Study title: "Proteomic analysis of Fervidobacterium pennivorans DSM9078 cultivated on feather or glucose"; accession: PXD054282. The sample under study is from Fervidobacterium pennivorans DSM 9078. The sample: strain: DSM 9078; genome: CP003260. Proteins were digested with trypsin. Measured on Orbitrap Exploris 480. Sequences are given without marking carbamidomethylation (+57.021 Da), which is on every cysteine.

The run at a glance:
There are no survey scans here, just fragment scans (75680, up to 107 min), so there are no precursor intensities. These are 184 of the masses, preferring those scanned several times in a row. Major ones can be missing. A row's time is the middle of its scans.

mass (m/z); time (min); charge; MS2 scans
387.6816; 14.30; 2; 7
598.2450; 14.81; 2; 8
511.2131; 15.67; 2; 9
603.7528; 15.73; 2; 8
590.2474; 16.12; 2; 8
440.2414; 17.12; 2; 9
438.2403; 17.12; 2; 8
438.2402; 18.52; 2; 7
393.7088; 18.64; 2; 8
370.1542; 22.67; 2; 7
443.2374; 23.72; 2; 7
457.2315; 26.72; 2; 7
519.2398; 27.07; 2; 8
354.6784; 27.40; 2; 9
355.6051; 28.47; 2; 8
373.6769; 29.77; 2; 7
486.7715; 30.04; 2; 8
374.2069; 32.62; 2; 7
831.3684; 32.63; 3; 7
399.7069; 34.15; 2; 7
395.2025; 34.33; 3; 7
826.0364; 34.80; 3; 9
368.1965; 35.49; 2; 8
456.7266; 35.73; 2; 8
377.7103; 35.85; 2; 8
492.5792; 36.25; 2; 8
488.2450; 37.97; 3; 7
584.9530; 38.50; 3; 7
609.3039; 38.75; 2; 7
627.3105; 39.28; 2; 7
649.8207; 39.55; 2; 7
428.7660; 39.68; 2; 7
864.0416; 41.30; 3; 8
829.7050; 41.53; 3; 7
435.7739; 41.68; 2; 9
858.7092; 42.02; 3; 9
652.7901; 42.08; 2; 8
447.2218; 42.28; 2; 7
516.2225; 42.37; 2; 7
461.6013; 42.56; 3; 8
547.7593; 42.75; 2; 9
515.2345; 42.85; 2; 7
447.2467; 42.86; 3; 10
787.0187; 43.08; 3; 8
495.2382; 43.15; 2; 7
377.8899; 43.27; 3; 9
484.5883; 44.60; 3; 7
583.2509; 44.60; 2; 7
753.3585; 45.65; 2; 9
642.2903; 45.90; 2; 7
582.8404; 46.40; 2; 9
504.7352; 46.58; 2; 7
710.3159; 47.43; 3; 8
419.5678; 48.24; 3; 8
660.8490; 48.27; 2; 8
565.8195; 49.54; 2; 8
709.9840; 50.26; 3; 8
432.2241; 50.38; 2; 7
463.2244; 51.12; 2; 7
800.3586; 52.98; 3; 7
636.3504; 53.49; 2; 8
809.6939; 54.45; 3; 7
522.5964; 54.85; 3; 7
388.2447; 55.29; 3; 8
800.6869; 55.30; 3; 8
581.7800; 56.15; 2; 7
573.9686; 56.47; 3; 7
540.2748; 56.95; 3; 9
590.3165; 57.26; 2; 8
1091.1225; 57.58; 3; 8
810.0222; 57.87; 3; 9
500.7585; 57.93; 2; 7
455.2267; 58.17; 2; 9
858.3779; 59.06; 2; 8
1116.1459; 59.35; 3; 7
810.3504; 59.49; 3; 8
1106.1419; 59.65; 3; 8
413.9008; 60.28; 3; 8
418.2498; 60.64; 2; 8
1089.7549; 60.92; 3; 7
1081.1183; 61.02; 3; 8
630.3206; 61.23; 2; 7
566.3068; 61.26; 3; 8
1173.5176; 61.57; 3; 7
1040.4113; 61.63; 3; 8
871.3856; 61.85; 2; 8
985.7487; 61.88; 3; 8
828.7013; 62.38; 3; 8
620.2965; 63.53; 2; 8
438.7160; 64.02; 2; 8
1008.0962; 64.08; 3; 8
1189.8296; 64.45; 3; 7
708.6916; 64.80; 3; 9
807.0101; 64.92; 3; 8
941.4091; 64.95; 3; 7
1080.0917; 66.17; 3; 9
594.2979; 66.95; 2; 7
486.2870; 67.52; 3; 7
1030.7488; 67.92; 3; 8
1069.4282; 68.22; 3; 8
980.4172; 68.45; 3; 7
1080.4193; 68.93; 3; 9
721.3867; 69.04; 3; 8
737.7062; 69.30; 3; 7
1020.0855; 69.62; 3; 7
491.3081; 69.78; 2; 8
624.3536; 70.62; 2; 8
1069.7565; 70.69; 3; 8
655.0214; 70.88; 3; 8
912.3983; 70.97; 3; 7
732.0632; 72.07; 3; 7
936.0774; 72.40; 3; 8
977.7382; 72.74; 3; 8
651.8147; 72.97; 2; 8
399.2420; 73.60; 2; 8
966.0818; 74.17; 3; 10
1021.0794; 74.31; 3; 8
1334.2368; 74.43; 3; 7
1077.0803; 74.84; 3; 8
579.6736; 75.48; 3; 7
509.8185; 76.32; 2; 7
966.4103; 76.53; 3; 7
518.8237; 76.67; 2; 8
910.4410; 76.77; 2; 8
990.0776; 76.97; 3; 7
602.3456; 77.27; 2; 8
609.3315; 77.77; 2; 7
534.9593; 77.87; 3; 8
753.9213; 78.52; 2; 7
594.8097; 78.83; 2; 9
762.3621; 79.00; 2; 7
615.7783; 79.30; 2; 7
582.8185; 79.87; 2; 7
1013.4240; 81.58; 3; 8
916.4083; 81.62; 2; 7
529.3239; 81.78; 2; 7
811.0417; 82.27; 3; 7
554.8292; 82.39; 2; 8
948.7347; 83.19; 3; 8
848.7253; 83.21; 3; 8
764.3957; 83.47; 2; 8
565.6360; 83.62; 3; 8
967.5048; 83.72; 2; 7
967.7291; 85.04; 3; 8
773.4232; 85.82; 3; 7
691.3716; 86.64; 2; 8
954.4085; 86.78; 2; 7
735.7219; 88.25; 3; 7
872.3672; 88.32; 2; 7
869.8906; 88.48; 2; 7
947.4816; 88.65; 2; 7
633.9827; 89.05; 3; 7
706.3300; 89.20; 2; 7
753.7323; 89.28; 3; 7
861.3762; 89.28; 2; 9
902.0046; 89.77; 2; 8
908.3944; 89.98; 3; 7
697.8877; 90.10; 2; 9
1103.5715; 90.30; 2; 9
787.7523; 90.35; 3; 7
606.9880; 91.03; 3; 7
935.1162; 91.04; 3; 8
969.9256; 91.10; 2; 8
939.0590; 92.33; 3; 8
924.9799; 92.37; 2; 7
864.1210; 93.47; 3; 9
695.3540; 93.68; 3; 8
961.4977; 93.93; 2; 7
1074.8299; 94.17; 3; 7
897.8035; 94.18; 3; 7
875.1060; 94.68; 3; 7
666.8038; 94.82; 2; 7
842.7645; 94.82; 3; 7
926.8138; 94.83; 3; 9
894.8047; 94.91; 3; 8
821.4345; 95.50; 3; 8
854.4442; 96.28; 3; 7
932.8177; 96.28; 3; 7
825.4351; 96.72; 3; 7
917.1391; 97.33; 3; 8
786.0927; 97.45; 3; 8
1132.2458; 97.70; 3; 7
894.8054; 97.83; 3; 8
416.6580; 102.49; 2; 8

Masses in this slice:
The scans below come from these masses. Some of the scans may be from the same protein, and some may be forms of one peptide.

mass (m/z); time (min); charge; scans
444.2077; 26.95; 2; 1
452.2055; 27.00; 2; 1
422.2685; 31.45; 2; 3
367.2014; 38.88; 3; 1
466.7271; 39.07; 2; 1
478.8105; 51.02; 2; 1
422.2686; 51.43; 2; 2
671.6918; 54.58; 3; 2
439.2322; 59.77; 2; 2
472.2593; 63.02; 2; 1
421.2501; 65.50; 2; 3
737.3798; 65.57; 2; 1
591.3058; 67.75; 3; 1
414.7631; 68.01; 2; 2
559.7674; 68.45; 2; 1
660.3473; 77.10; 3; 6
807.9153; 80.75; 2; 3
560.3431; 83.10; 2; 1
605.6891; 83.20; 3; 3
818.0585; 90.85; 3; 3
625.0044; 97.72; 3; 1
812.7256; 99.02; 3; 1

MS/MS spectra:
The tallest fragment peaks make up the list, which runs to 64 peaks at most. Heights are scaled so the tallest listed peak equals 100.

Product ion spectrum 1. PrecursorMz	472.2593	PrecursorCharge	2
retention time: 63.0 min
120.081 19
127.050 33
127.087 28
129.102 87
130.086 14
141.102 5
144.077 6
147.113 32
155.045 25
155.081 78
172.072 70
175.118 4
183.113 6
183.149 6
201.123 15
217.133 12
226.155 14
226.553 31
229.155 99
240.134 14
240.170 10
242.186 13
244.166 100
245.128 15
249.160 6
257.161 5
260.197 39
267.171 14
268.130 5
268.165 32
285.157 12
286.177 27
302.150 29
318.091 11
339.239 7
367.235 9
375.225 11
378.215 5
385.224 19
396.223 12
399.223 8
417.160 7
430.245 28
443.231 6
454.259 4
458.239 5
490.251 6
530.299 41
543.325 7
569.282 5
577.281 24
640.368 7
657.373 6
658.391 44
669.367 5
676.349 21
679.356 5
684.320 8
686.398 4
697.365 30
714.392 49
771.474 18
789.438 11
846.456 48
Likeliest peptide: PGLVSDDLK
Reliability: near certain
Protein: ABC-type sugar transport system, periplasmic component (Ferpe_0452, H9UAP9)
Interpreted peaks: 147.113 = y1, 260.197 = y2, 375.225 = y3, 490.251 = y4, 577.281 = y5, 676.349 = y6, 789.438 = y7, 846.456 = y8, 155.081 = b2, 268.165 = b3, 367.235 = b4, 454.259 = b5, 684.320 = b7, 129.102 = y1-H2O, 130.086 = y1-NH3, 242.186 = y2-H2O, 127.087 = a2, 240.170 = a3, 339.239 = a4, 318.091 = int(SDD), 417.160 = int(VSDD)

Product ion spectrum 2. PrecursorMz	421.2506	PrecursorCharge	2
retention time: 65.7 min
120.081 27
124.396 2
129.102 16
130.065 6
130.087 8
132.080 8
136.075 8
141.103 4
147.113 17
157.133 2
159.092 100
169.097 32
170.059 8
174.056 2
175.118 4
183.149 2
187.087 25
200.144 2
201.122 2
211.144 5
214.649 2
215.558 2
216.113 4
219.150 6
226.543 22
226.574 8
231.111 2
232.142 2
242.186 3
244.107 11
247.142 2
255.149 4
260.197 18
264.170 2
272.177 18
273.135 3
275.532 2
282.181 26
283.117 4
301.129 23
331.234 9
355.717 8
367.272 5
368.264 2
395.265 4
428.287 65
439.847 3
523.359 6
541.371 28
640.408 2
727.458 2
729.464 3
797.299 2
Likeliest peptide: GGWLPAIK
Reliability: toss-up
Runners-up: GGWIPAIK [toss-up]
The sequence fits with Ile and with Leu.
Protein: ABC-type sugar transport system, periplasmic component (Ferpe_0452, H9UAP9)
Interpreted peaks for the leading candidate: 147.113 = y1, 260.197 = y2, 331.234 = y3, 428.287 = y4, 214.649 = y4++, 541.371 = y5, 727.458 = y6, 301.129 = b3, 129.102 = y1-H2O, 130.087 = y1-NH3, 242.186 = y2-H2O, 355.717 = y6-NH3++, 283.117 = b3-H2O, 273.135 = a3, 141.103 = int(PA-CO), 169.097 = int(PA), 183.149 = int(LP-CO), 211.144 = int(LP), 216.113 = int(GW-CO), 244.107 = int(GW), 282.181 = int(LPA), 395.265 = int(LPAI), 159.092 = W immonium

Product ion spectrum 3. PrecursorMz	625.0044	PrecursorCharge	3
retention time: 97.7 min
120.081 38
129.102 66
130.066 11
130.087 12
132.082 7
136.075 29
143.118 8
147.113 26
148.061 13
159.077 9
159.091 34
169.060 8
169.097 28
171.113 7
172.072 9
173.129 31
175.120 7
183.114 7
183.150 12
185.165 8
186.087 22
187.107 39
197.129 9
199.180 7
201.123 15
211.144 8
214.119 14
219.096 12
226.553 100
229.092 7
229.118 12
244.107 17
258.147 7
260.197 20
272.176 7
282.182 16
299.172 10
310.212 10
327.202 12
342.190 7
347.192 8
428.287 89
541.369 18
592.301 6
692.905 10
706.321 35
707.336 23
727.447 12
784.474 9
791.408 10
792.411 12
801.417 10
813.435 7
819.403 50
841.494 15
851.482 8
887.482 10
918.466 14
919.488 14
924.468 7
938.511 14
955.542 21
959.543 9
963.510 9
Likeliest peptide: KWEFDLVNGGWLPAIK
Reliability: toss-up
Runners-up: KWEFDLVNGGWIPAIK [toss-up]
The sequence fits with Ile and with Leu.
Protein: ABC-type sugar transport system, periplasmic component (Ferpe_0452, H9UAP9)
Interpreted peaks for the leading candidate: 147.113 = y1, 260.197 = y2, 428.287 = y4, 541.369 = y5, 727.447 = y6, 784.474 = y7, 841.494 = y8, 955.542 = y9, 706.321 = b5, 819.403 = b6, 918.466 = b7, 129.102 = y1-H2O, 130.087 = y1-NH3, 938.511 = y9-NH3, 791.408 = a6, 229.092 = int(NGG), 282.182 = int(LPA), 327.202 = int(LVN), 120.081 = F immonium, 159.091 = W immonium

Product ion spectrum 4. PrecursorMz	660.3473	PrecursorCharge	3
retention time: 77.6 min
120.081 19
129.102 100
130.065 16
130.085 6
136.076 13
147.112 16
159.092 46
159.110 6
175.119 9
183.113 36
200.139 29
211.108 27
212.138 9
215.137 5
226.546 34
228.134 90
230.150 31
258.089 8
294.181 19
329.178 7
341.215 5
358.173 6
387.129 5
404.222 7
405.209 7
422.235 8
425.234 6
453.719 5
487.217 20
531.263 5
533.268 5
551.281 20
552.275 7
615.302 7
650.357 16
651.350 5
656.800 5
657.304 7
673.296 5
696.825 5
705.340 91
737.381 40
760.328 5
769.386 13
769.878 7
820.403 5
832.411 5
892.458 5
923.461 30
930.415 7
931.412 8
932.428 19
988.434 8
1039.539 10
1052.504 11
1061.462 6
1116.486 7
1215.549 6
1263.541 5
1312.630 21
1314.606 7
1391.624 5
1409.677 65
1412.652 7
Likeliest peptide: LNLTKPPYEWSVEQFK
Reliability: near certain
Protein: ABC-type sugar transport system, periplasmic component (Ferpe_0452, H9UAP9)
Interpreted peaks: 147.112 = y1, 294.181 = y2, 422.235 = y3, 551.281 = y4, 737.381 = y6, 923.461 = y7, 1052.504 = y8, 1312.630 = y10, 1409.677 = y11, 705.340 = y11++, 769.386 = y12++, 228.134 = b2, 341.215 = b3, 129.102 = y1-H2O, 130.085 = y1-NH3, 405.209 = y3-NH3, 533.268 = y4-H2O, 453.719 = y7-NH3++, 696.825 = y11-NH3++, 211.108 = b2-NH3, 425.234 = b4-NH3, 1039.539 = b9-NH3, 200.139 = a2, 212.138 = int(TK-H2O), 215.137 = int(LT), 230.150 = int(TK), 358.173 = int(PPY), 487.217 = int(PPYE), 673.296 = int(PPYEW), 760.328 = int(PPYEWS), 120.081 = F immonium, 136.076 = Y immonium, 159.092 = W immonium

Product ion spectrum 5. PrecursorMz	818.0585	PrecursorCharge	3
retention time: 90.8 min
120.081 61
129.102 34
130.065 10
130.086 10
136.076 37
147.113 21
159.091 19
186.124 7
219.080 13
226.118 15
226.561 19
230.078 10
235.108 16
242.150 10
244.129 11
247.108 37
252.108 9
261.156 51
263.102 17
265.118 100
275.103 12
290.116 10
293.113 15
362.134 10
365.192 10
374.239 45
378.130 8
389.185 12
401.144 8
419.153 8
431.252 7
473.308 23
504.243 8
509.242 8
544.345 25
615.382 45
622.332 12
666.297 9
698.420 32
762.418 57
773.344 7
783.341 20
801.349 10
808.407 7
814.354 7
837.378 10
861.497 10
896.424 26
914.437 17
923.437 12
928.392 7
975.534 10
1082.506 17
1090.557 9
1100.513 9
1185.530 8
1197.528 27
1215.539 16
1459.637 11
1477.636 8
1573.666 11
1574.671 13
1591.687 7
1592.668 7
Likeliest peptide: EYSGINHLWDFDNVM[Oxidation]AAVLNK
Reliability: near certain
Protein: ABC-type sugar transport system, periplasmic component (Ferpe_0452, H9UAP9)
Interpreted peaks: 147.113 = y1, 261.156 = y2, 374.239 = y3, 473.308 = y4, 544.345 = y5, 615.382 = y6, 762.418 = y7, 975.534 = y9, 1090.557 = y10, 293.113 = b2, 801.349 = b7, 914.437 = b8, 1100.513 = b9, 1215.539 = b10, 1477.636 = b12, 1591.687 = b13, 129.102 = y1-H2O, 130.086 = y1-NH3, 244.129 = y2-NH3, 698.420 = y7-CH4SO, 275.103 = b2-H2O, 362.134 = b3-H2O, 419.153 = b4-H2O, 783.341 = b7-H2O, 896.424 = b8-H2O, 1082.506 = b9-H2O, 1197.528 = b10-H2O, 1459.637 = b12-H2O, 1573.666 = b13-H2O, 265.118 = a2, 219.080 = int(M[Oxidation]A), 230.078 = int(DN), 235.108 = int(DF-CO), 242.150 = int(AAV), 252.108 = int(NH), 263.102 = int(DF), 290.116 = int(M[Oxidation]AA), 365.192 = int(INH), 378.130 = int(DFD), 389.185 = int(VM[Oxidation]AA), 120.081 = F immonium, 136.076 = Y immonium, 159.091 = W immonium, 1574.671 = b13-H2O M+1

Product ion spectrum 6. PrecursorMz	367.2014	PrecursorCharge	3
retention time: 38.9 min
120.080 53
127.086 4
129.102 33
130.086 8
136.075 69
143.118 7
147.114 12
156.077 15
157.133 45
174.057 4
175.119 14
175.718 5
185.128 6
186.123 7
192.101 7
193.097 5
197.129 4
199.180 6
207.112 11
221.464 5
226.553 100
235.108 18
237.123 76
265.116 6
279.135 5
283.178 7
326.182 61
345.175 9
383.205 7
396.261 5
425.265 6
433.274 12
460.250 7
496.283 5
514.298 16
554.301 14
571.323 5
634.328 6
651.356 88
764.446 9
Likeliest peptide: TYALPERLH
Reliability: near certain
Protein: ABC-type sugar transport system, periplasmic component (Ferpe_0452, H9UAP9)
Interpreted peaks: 156.077 = y1, 425.265 = y3, 554.301 = y4, 651.356 = y5, 326.182 = y5++, 764.446 = y6, 265.116 = b2, 634.328 = y5-NH3, 237.123 = a2, 157.133 = int(AL-CO), 185.128 = int(AL), 207.112 = int(YA-CO), 235.108 = int(YA), 383.205 = int(PER), 136.075 = Y immonium

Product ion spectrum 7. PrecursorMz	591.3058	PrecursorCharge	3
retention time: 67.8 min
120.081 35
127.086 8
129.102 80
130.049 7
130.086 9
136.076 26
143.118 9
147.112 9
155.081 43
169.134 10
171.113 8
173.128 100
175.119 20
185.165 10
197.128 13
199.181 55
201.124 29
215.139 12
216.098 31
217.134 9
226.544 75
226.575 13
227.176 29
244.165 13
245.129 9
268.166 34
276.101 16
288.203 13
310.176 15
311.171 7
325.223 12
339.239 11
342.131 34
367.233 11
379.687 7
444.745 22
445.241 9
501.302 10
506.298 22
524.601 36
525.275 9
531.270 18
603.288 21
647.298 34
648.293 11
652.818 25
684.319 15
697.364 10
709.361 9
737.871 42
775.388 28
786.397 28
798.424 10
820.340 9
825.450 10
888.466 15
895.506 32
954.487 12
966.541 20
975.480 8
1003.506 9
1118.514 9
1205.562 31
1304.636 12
Likeliest peptide: SIPGLVSDDLKN[Deamidated]DELR
Reliability: very likely
Protein: ABC-type sugar transport system, periplasmic component (Ferpe_0452, H9UAP9)
Interpreted peaks: 175.119 = y1, 288.203 = y2, 647.298 = y5, 775.388 = y6, 888.466 = y7, 444.745 = y7++, 1003.506 = y8, 1118.514 = y9, 1205.562 = y10, 603.288 = y10++, 1304.636 = y11, 652.818 = y11++, 709.361 = y12++, 737.871 = y13++, 786.397 = y14++, 524.601 = y14+++, 201.124 = b2, 379.687 = y6-NH3++, 173.128 = a2, 268.166 = int(IPG), 367.233 = int(PGLV)

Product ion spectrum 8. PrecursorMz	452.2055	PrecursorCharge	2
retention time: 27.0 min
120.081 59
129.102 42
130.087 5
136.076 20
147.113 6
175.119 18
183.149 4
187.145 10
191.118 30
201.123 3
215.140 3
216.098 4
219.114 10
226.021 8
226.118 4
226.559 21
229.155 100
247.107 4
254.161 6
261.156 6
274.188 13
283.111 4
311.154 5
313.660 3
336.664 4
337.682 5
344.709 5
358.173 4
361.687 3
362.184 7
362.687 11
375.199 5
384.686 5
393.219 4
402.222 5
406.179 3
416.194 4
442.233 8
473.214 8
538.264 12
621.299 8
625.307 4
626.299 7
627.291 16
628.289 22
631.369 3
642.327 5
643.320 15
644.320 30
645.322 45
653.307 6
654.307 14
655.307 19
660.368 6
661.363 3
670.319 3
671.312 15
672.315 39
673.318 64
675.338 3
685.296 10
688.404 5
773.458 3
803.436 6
Likeliest peptide: AFM[Oxidation]YNNK
Reliability: very likely
Protein: ABC-type sugar transport system, periplasmic component (Ferpe_0452, H9UAP9)
Interpreted peaks: 147.113 = y1, 261.156 = y2, 375.199 = y3, 538.264 = y4, 685.296 = y5, 219.114 = b2, 129.102 = y1-H2O, 130.087 = y1-NH3, 358.173 = y3-NH3, 621.299 = y5-CH4SO, 191.118 = a2, 120.081 = F immonium, 136.076 = Y immonium

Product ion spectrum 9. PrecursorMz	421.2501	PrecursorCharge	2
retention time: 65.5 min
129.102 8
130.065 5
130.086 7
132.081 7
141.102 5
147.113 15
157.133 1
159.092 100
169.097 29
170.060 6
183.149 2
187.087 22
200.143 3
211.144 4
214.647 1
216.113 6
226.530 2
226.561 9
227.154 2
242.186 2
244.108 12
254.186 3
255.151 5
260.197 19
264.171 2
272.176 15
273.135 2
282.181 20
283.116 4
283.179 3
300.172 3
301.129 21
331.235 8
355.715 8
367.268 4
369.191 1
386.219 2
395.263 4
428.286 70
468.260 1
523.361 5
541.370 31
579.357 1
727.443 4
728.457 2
Likeliest peptide: GGWLPAIK
Reliability: toss-up
Runners-up: GGWIPAIK [toss-up]
The sequence fits with Ile and with Leu.
Protein: ABC-type sugar transport system, periplasmic component (Ferpe_0452, H9UAP9)
Interpreted peaks for the leading candidate: 147.113 = y1, 260.197 = y2, 331.235 = y3, 428.286 = y4, 214.647 = y4++, 541.370 = y5, 727.443 = y6, 301.129 = b3, 129.102 = y1-H2O, 130.086 = y1-NH3, 242.186 = y2-H2O, 355.715 = y6-NH3++, 283.116 = b3-H2O, 273.135 = a3, 141.102 = int(PA-CO), 169.097 = int(PA), 183.149 = int(LP-CO), 211.144 = int(LP), 216.113 = int(GW-CO), 244.108 = int(GW), 272.176 = int(WL-CO), 282.181 = int(LPA), 300.172 = int(WL), 395.263 = int(LPAI), 468.260 = int(WLPA), 159.092 = W immonium

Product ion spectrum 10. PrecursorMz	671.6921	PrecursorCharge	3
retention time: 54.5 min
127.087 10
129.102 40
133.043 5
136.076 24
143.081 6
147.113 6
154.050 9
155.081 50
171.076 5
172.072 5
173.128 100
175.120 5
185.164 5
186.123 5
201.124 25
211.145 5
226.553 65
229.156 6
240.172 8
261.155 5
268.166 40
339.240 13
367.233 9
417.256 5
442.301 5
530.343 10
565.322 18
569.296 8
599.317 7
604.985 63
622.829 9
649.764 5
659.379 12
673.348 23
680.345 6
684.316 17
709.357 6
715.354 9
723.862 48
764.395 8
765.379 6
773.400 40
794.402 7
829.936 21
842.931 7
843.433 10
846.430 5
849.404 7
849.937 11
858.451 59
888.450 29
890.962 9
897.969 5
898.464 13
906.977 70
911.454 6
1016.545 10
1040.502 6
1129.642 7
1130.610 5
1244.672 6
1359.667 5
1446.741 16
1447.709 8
Compared with scan 7, this peptide measures about 241.16 Da heavier. Recurring here: scan 7's b2. Shifted by that mass, divided by the ion's charge: that scan's y5 to 888.450 (y7 here), y6 to 1016.545 (y8 here), y7 to 1129.642 (y9 here), y7++ to 565.322 (y9++ here), y8 to 1244.672 (y10 here).
Likeliest peptide: SIPGLVSDDLKNDELRNK
Reliability: near certain
Protein: ABC-type sugar transport system, periplasmic component (Ferpe_0452, H9UAP9)
Interpreted peaks: 147.113 = y1, 261.155 = y2, 417.256 = y3, 530.343 = y4, 659.379 = y5, 888.450 = y7, 1016.545 = y8, 1129.642 = y9, 565.322 = y9++, 1244.672 = y10, 622.829 = y10++, 1359.667 = y11, 680.345 = y11++, 1446.741 = y12, 723.862 = y12++, 773.400 = y13++, 829.936 = y14++, 858.451 = y15++, 906.977 = y16++, 604.985 = y16+++, 201.124 = b2, 129.102 = y1-H2O, 715.354 = y12-NH3++, 764.395 = y13-H2O++, 849.937 = y15-NH3++, 897.969 = y16-H2O++, 898.464 = y16-NH3++, 173.128 = a2, 127.087 = int(PG-CO), 155.081 = int(PG), 211.145 = int(IP), 268.166 = int(IPG), 367.233 = int(PGLV), 569.296 = int(PGLVSD)

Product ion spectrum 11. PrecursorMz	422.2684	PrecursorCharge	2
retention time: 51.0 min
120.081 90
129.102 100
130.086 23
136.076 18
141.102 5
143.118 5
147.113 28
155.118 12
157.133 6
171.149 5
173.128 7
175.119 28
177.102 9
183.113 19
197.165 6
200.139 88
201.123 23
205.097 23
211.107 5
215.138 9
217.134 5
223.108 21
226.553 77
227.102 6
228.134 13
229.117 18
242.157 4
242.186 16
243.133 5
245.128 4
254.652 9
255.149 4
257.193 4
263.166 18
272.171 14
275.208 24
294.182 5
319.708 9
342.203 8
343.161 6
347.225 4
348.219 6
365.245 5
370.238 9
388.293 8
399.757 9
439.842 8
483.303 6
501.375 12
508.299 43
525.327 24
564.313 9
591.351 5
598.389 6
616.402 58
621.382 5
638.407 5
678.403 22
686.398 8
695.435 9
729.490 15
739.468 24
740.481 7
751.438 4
Likeliest peptide: NLDLLKK
Reliability: near certain
Protein: ABC-type sugar transport system, periplasmic component (Ferpe_0452, H9UAP9)
Interpreted peaks: 147.113 = y1, 275.208 = y2, 388.293 = y3, 501.375 = y4, 616.402 = y5, 729.490 = y6, 365.245 = y6++, 228.134 = b2, 343.161 = b3, 129.102 = y1-H2O, 130.086 = y1-NH3, 598.389 = y5-H2O, 211.107 = b2-NH3, 200.139 = a2, 342.203 = int(LDL)

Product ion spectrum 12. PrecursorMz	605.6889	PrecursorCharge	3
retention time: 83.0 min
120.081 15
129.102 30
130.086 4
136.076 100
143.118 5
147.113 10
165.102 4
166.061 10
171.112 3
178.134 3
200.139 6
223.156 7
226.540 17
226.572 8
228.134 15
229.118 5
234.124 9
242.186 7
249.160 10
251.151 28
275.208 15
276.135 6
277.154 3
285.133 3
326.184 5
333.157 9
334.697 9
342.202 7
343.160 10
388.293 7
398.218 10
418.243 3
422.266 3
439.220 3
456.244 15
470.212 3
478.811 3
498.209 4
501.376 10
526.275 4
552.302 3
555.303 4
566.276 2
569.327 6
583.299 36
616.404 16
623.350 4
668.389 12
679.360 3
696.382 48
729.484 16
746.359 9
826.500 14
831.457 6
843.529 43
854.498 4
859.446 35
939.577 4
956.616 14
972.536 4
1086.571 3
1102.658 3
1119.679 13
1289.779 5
Compared with scan 11, the neutral mass is about 971.52 Da heavier. Recurring here: scan 11's y1, y2, y3, y4, y5 and y6.
Likeliest peptide: LHFQGIYINLDLLKK
Reliability: near certain
Protein: ABC-type sugar transport system, periplasmic component (Ferpe_0452, H9UAP9)
Interpreted peaks: 147.113 = y1, 275.208 = y2, 388.293 = y3, 501.376 = y4, 616.404 = y5, 729.484 = y6, 843.529 = y7, 422.266 = y7++, 956.616 = y8, 478.811 = y8++, 1119.679 = y9, 1289.779 = y11, 251.151 = b2, 398.218 = b3, 526.275 = b4, 583.299 = b5, 696.382 = b6, 859.446 = b7, 972.536 = b8, 1086.571 = b9, 129.102 = y1-H2O, 130.086 = y1-NH3, 826.500 = y7-NH3, 1102.658 = y9-NH3, 566.276 = b5-NH3, 679.360 = b6-NH3, 223.156 = a2, 555.303 = a5, 668.389 = a6, 831.457 = a7, 143.118 = int(GI-CO), 171.112 = int(GI), 200.139 = int(IN-CO), 228.134 = int(IN), 229.118 = int(LD), 242.186 = int(LK), 249.160 = int(IY-CO), 276.135 = int(FQ), 277.154 = int(IY), 285.133 = int(HF), 333.157 = int(FQG), 342.202 = int(LDL), 343.160 = int(NLD), 456.244 = int(INLD), 470.212 = int(HFQG), 120.081 = F immonium, 136.076 = Y immonium

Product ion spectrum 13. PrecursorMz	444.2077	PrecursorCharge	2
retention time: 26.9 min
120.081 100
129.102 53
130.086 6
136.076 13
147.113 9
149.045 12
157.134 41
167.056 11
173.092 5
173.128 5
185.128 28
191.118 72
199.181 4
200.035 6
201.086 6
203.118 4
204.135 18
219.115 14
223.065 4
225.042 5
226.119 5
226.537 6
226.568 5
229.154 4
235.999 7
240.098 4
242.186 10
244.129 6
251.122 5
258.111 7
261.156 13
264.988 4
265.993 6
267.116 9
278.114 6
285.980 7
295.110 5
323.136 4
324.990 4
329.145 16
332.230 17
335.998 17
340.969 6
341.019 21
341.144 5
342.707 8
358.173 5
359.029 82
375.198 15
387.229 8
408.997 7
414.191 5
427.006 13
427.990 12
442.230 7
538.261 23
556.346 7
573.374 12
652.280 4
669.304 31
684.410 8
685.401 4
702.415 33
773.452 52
Compared with scan 8, this peptide measures about 16.00 Da lighter. The peaks in common include that scan's b2, y1, y2, y3 and y4. Moved by the same mass: that scan's y5 to 669.304.
Likeliest peptide: AFMYNNK
Reliability: near certain
Protein: ABC-type sugar transport system, periplasmic component (Ferpe_0452, H9UAP9)
Interpreted peaks: 147.113 = y1, 261.156 = y2, 375.198 = y3, 538.261 = y4, 669.304 = y5, 219.115 = b2, 129.102 = y1-H2O, 130.086 = y1-NH3, 244.129 = y2-NH3, 358.173 = y3-NH3, 652.280 = y5-NH3, 191.118 = a2, 120.081 = F immonium, 136.076 = Y immonium

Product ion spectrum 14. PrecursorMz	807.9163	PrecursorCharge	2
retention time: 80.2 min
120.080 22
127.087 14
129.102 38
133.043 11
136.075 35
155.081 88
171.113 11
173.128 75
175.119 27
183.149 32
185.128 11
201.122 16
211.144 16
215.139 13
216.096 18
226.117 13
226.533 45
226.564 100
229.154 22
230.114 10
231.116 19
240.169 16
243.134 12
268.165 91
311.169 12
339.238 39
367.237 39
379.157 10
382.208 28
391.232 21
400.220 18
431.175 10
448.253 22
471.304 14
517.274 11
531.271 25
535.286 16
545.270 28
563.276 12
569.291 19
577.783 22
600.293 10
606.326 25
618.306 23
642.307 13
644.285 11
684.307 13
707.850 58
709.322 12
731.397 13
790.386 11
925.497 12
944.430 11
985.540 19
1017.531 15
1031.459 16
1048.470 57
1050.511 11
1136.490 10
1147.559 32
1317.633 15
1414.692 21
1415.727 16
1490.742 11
Against scan 10, this peptide measures about 398.24 Da lighter. Recurring here: scan 10's b2. Moved by the same mass, divided by the ion's charge: that scan's y8 to 618.306 (y5 here), y9 to 731.397 (y6 here), y16++ to 707.850 (y13++ here).
Likeliest peptide: SIPGLVSDDLKNDEL
Reliability: very likely
Protein: ABC-type sugar transport system, periplasmic component (Ferpe_0452, H9UAP9)
Interpreted peaks: 618.306 = y5, 731.397 = y6, 1048.470 = y9, 1317.633 = y12, 1414.692 = y13, 707.850 = y13++, 201.122 = b2, 243.134 = y2-H2O, 600.293 = y5-H2O, 1031.459 = y9-NH3, 173.128 = a2, 268.165 = int(IPG), 431.175 = int(SDDL), 569.291 = int(PGLVSD)

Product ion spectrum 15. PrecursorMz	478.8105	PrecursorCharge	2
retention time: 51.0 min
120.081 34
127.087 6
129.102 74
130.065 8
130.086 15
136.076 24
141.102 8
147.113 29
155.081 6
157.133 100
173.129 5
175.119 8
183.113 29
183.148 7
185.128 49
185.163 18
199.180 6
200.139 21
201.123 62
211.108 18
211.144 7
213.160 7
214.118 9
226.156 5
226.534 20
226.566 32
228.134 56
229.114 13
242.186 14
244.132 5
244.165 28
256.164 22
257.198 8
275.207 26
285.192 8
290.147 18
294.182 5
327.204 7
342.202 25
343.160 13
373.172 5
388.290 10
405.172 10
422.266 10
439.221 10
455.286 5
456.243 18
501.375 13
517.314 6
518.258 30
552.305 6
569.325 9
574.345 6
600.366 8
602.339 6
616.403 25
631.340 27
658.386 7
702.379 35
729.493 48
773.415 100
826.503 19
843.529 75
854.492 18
Likeliest peptide: INLDLLKK
Reliability: toss-up
Runners-up: LNLDLLKK [toss-up]
The sequence fits with Ile and with Leu.
Protein: ABC-type sugar transport system, periplasmic component (Ferpe_0452, H9UAP9)
Interpreted peaks for the leading candidate: 147.113 = y1, 275.207 = y2, 388.290 = y3, 501.375 = y4, 616.403 = y5, 729.493 = y6, 843.529 = y7, 422.266 = y7++, 228.134 = b2, 456.243 = b4, 569.325 = b5, 129.102 = y1-H2O, 130.086 = y1-NH3, 257.198 = y2-H2O, 826.503 = y7-NH3, 211.108 = b2-NH3, 439.221 = b4-NH3, 552.305 = b5-NH3, 200.139 = a2, 342.202 = int(LDL), 343.160 = int(NLD), 455.286 = int(LDLL)

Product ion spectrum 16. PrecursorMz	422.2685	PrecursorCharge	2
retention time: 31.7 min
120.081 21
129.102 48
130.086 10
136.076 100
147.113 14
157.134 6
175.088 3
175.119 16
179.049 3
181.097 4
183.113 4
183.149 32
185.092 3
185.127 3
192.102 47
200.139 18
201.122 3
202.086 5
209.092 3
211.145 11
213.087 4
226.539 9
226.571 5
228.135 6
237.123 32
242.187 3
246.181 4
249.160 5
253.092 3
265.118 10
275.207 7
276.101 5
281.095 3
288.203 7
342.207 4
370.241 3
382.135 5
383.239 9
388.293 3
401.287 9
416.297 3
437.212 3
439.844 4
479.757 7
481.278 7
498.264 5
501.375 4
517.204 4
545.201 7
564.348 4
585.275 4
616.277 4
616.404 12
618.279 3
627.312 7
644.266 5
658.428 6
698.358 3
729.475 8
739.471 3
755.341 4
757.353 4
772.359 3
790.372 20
Same precursor as scan 11, but 19 min earlier. Recurring here: scan 11's b2, y1, y2, y3, y4, y5 and y6.
Likeliest peptide: NLDLLKK
Reliability: very likely
Protein: ABC-type sugar transport system, periplasmic component (Ferpe_0452, H9UAP9)
Interpreted peaks: 147.113 = y1, 275.207 = y2, 388.293 = y3, 501.375 = y4, 616.404 = y5, 729.475 = y6, 228.135 = b2, 129.102 = y1-H2O, 130.086 = y1-NH3, 200.139 = a2

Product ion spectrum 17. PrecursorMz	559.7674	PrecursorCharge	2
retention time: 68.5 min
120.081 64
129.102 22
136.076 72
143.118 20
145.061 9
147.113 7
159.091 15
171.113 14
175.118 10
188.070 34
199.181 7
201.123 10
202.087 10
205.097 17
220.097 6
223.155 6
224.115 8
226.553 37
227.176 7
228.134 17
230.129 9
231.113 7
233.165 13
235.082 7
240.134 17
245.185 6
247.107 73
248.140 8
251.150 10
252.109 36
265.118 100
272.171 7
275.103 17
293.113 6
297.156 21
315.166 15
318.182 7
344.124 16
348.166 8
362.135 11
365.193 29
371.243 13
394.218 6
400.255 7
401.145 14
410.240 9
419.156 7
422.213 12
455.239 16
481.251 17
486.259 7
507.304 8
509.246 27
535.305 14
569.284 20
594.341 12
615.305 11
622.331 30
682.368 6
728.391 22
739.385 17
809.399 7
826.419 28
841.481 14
Likeliest peptide: EYSGINHLW
Reliability: near certain
Protein: ABC-type sugar transport system, periplasmic component (Ferpe_0452, H9UAP9)
Interpreted peaks: 205.097 = y1, 318.182 = y2, 455.239 = y3, 569.284 = y4, 682.368 = y5, 739.385 = y6, 826.419 = y7, 293.113 = b2, 809.399 = y7-NH3, 275.103 = b2-H2O, 362.135 = b3-H2O, 419.156 = b4-H2O, 265.118 = a2, 365.193 = int(INH), 422.213 = int(GINH), 136.076 = Y immonium, 159.091 = W immonium

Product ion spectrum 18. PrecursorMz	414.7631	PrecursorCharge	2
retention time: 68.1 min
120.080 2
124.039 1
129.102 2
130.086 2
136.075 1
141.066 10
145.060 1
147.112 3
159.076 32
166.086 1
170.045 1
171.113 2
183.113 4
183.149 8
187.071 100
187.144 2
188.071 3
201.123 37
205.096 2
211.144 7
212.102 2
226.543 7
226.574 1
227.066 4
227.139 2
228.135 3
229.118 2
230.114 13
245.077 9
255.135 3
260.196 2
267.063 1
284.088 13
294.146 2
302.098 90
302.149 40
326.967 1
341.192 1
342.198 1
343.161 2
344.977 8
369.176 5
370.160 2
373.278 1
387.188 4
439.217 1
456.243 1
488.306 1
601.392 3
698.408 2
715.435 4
Likeliest peptide: INLDLLK
Reliability: toss-up
Runners-up: LNLDLLK [toss-up]
The sequence fits with Ile and with Leu.
Protein: ABC-type sugar transport system, periplasmic component (Ferpe_0452, H9UAP9)
Interpreted peaks for the leading candidate: 147.112 = y1, 260.196 = y2, 373.278 = y3, 488.306 = y4, 601.392 = y5, 715.435 = y6, 228.135 = b2, 456.243 = b4, 129.102 = y1-H2O, 130.086 = y1-NH3, 698.408 = y6-NH3, 439.217 = b4-NH3

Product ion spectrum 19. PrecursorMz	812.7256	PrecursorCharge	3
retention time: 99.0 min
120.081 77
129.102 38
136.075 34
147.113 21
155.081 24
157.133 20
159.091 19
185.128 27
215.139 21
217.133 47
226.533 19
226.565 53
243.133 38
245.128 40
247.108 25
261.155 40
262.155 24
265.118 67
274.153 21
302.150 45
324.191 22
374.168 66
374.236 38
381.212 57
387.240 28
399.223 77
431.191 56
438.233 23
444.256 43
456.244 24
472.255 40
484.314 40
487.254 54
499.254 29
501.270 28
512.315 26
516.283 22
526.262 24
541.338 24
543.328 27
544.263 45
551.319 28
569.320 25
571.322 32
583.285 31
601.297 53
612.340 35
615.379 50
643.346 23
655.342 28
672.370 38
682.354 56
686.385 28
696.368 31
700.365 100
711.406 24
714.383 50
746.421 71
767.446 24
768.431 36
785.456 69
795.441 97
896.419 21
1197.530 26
Compared with scan 5, this peptide measures about 16.00 Da lighter. Recurring here: scan 5's y1, y2, y3 and y6. Shifted by that mass: that scan's y7 to 746.421.
Likeliest peptide: EYSGINHLWDFDNVMAAVLNK
Reliability: very likely
Protein: ABC-type sugar transport system, periplasmic component (Ferpe_0452, H9UAP9)
Interpreted peaks: 147.113 = y1, 261.155 = y2, 374.236 = y3, 615.379 = y6, 746.421 = y7, 129.102 = y1-H2O, 896.419 = b8-H2O, 1197.530 = b10-H2O, 265.118 = a2, 120.081 = F immonium, 136.075 = Y immonium, 159.091 = W immonium

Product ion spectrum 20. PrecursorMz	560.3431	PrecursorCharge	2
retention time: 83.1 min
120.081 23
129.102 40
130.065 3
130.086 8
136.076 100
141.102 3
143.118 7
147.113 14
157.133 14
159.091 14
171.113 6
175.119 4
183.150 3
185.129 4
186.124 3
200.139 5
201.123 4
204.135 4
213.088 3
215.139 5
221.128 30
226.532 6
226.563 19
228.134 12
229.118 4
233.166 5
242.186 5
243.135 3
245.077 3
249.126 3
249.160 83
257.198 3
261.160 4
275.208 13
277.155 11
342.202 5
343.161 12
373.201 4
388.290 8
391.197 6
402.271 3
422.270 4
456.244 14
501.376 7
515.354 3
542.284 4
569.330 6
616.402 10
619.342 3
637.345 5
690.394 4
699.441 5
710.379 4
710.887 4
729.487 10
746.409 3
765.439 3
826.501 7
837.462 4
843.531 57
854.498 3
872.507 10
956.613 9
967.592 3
Against scan 16, this peptide measures about 276.15 Da heavier. The peaks in common include scan 16's y1, y2, y3, y4, y5 and y6.
Likeliest peptide: YINLDLLKK
Reliability: near certain
Protein: ABC-type sugar transport system, periplasmic component (Ferpe_0452, H9UAP9)
Interpreted peaks: 147.113 = y1, 275.208 = y2, 388.290 = y3, 501.376 = y4, 616.402 = y5, 729.487 = y6, 843.531 = y7, 422.270 = y7++, 956.613 = y8, 277.155 = b2, 391.197 = b3, 129.102 = y1-H2O, 130.086 = y1-NH3, 257.198 = y2-H2O, 826.501 = y7-NH3, 249.160 = a2, 200.139 = int(IN-CO), 201.123 = int(LD-CO), 228.134 = int(IN), 229.118 = int(LD), 242.186 = int(LK), 342.202 = int(LDL), 343.161 = int(NLD), 456.244 = int(INLD), 136.076 = Y immonium

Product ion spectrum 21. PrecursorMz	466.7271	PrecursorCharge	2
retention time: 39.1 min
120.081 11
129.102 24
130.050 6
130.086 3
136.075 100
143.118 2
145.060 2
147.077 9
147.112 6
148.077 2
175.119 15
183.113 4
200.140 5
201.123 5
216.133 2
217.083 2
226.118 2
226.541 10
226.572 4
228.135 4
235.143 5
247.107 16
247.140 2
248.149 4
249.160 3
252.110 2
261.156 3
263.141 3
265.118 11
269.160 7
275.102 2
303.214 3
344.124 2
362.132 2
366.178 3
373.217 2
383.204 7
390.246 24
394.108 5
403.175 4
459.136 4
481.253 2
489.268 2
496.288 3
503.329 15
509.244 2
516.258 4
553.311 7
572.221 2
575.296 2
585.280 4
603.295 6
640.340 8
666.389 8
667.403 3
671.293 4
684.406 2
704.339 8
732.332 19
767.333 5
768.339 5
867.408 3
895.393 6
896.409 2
Against scan 17, the neutral mass is about 186.08 Da lighter. Moved by the same mass: that scan's y3 to 269.160 (y2 here), y4 to 383.204 (y3 here), y5 to 496.288 (y4 here), y6 to 553.311 (y5 here), y7 to 640.340 (y6 here).
Likeliest peptide: EYSGINHL
Reliability: very likely
Protein: ABC-type sugar transport system, periplasmic component (Ferpe_0452, H9UAP9)
Interpreted peaks: 269.160 = y2, 383.204 = y3, 496.288 = y4, 553.311 = y5, 640.340 = y6, 366.178 = y3-NH3, 275.102 = b2-H2O, 362.132 = b3-H2O, 265.118 = a2, 136.075 = Y immonium

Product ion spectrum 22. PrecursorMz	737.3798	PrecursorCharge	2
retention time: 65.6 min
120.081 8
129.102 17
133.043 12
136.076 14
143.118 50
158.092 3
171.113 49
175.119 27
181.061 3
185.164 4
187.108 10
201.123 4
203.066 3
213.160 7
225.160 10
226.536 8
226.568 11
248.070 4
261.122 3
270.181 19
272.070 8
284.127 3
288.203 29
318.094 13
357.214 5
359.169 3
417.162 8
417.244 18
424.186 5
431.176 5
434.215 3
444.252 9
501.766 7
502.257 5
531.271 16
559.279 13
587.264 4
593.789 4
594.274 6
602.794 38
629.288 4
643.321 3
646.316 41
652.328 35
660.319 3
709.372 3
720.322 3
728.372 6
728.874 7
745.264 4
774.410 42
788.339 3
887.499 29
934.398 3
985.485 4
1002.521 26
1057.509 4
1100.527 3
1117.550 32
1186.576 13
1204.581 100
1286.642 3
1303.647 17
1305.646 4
Likeliest peptide: GLVSDDLKNDELR
Reliability: near certain
Protein: ABC-type sugar transport system, periplasmic component (Ferpe_0452, H9UAP9)
Interpreted peaks: 175.119 = y1, 288.203 = y2, 417.244 = y3, 646.316 = y5, 774.410 = y6, 887.499 = y7, 444.252 = y7++, 1002.521 = y8, 501.766 = y8++, 1117.550 = y9, 559.279 = y9++, 1204.581 = y10, 602.794 = y10++, 1303.647 = y11, 652.328 = y11++, 171.113 = b2, 270.181 = b3, 357.214 = b4, 587.264 = b6, 1057.509 = b10, 593.789 = b11++, 158.092 = y1-NH3, 629.288 = y5-NH3, 1100.527 = y9-NH3, 643.321 = y11-H2O++, 143.118 = a2, 728.372 = precursor-H2O++, 728.874 = precursor-NH3++, 185.164 = int(LV-CO), 187.108 = int(VS), 203.066 = int(SD), 213.160 = int(LV), 318.094 = int(SDD), 417.162 = int(VSDD), 431.176 = int(SDDL)

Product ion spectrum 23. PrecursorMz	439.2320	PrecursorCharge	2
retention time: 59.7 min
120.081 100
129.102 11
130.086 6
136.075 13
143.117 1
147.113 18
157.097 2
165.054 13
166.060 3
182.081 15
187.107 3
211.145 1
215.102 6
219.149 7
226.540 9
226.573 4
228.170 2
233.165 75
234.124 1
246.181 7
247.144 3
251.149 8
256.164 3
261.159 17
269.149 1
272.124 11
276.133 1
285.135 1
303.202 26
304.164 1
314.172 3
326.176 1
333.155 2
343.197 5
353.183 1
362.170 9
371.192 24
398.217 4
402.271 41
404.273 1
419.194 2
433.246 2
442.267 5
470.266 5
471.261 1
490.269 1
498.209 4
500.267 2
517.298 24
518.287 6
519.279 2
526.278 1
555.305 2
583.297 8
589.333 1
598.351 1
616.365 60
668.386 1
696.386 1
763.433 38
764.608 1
Likeliest peptide: LHFQGIY
Reliability: toss-up
Protein: ABC-type sugar transport system, periplasmic component (Ferpe_0452, H9UAP9), if the peptide is right
Interpreted peaks: 182.081 = y1, 251.149 = b2, 398.217 = b3, 526.278 = b4, 583.297 = b5, 696.386 = b6, 555.305 = a5, 668.386 = a6, 333.155 = int(FQG), 120.081 = F immonium, 136.075 = Y immonium

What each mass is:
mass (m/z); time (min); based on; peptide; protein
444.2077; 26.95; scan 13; AFMYNNK; ABC-type sugar transport system, periplasmic component (H9UAP9)
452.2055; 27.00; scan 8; AFM[Oxidation]YNNK; ABC-type sugar transport system, periplasmic component (H9UAP9)
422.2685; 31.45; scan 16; NLDLLKK; ABC-type sugar transport system, periplasmic component (H9UAP9)
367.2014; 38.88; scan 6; TYALPERLH; ABC-type sugar transport system, periplasmic component (H9UAP9)
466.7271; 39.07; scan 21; EYSGINHL; ABC-type sugar transport system, periplasmic component (H9UAP9)
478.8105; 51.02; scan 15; INLDLLKK (I or L uncertain); ABC-type sugar transport system, periplasmic component (H9UAP9)
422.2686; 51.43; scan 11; NLDLLKK; ABC-type sugar transport system, periplasmic component (H9UAP9)
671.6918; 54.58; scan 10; SIPGLVSDDLKNDELRNK; ABC-type sugar transport system, periplasmic component (H9UAP9)
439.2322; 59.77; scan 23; LHFQGIY (only a guess); ABC-type sugar transport system, periplasmic component (H9UAP9), if the peptide is right
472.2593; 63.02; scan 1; PGLVSDDLK; ABC-type sugar transport system, periplasmic component (H9UAP9)
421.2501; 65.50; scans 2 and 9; GGWLPAIK (I or L uncertain); ABC-type sugar transport system, periplasmic component (H9UAP9)
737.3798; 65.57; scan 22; GLVSDDLKNDELR; ABC-type sugar transport system, periplasmic component (H9UAP9)
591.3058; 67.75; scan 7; SIPGLVSDDLKN[Deamidated]DELR; ABC-type sugar transport system, periplasmic component (H9UAP9)
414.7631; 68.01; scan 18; INLDLLK (I or L uncertain); ABC-type sugar transport system, periplasmic component (H9UAP9)
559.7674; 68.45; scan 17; EYSGINHLW; ABC-type sugar transport system, periplasmic component (H9UAP9)
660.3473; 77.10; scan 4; LNLTKPPYEWSVEQFK; ABC-type sugar transport system, periplasmic component (H9UAP9)
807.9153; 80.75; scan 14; SIPGLVSDDLKNDEL; ABC-type sugar transport system, periplasmic component (H9UAP9)
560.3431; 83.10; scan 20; YINLDLLKK; ABC-type sugar transport system, periplasmic component (H9UAP9)
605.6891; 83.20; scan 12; LHFQGIYINLDLLKK; ABC-type sugar transport system, periplasmic component (H9UAP9)
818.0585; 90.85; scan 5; EYSGINHLWDFDNVM[Oxidation]AAVLNK; ABC-type sugar transport system, periplasmic component (H9UAP9)
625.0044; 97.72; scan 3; KWEFDLVNGGWLPAIK (I or L uncertain); ABC-type sugar transport system, periplasmic component (H9UAP9)
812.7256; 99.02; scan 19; EYSGINHLWDFDNVMAAVLNK; ABC-type sugar transport system, periplasmic component (H9UAP9)

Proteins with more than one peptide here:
- Scans 1, 2, 3, 4, 5, 6, 7, 8, 9, 10, 11, 12, 13, 14, 15, 16, 17, 18, 19, 20, 21 and 22: 18 peptides of ABC-type sugar transport system, periplasmic component (Ferpe_0452, H9UAP9). These scans cover residues 118-162, 172-192, 203-218 and 225-242 of its 462 residues. Scan 23 may belong here too.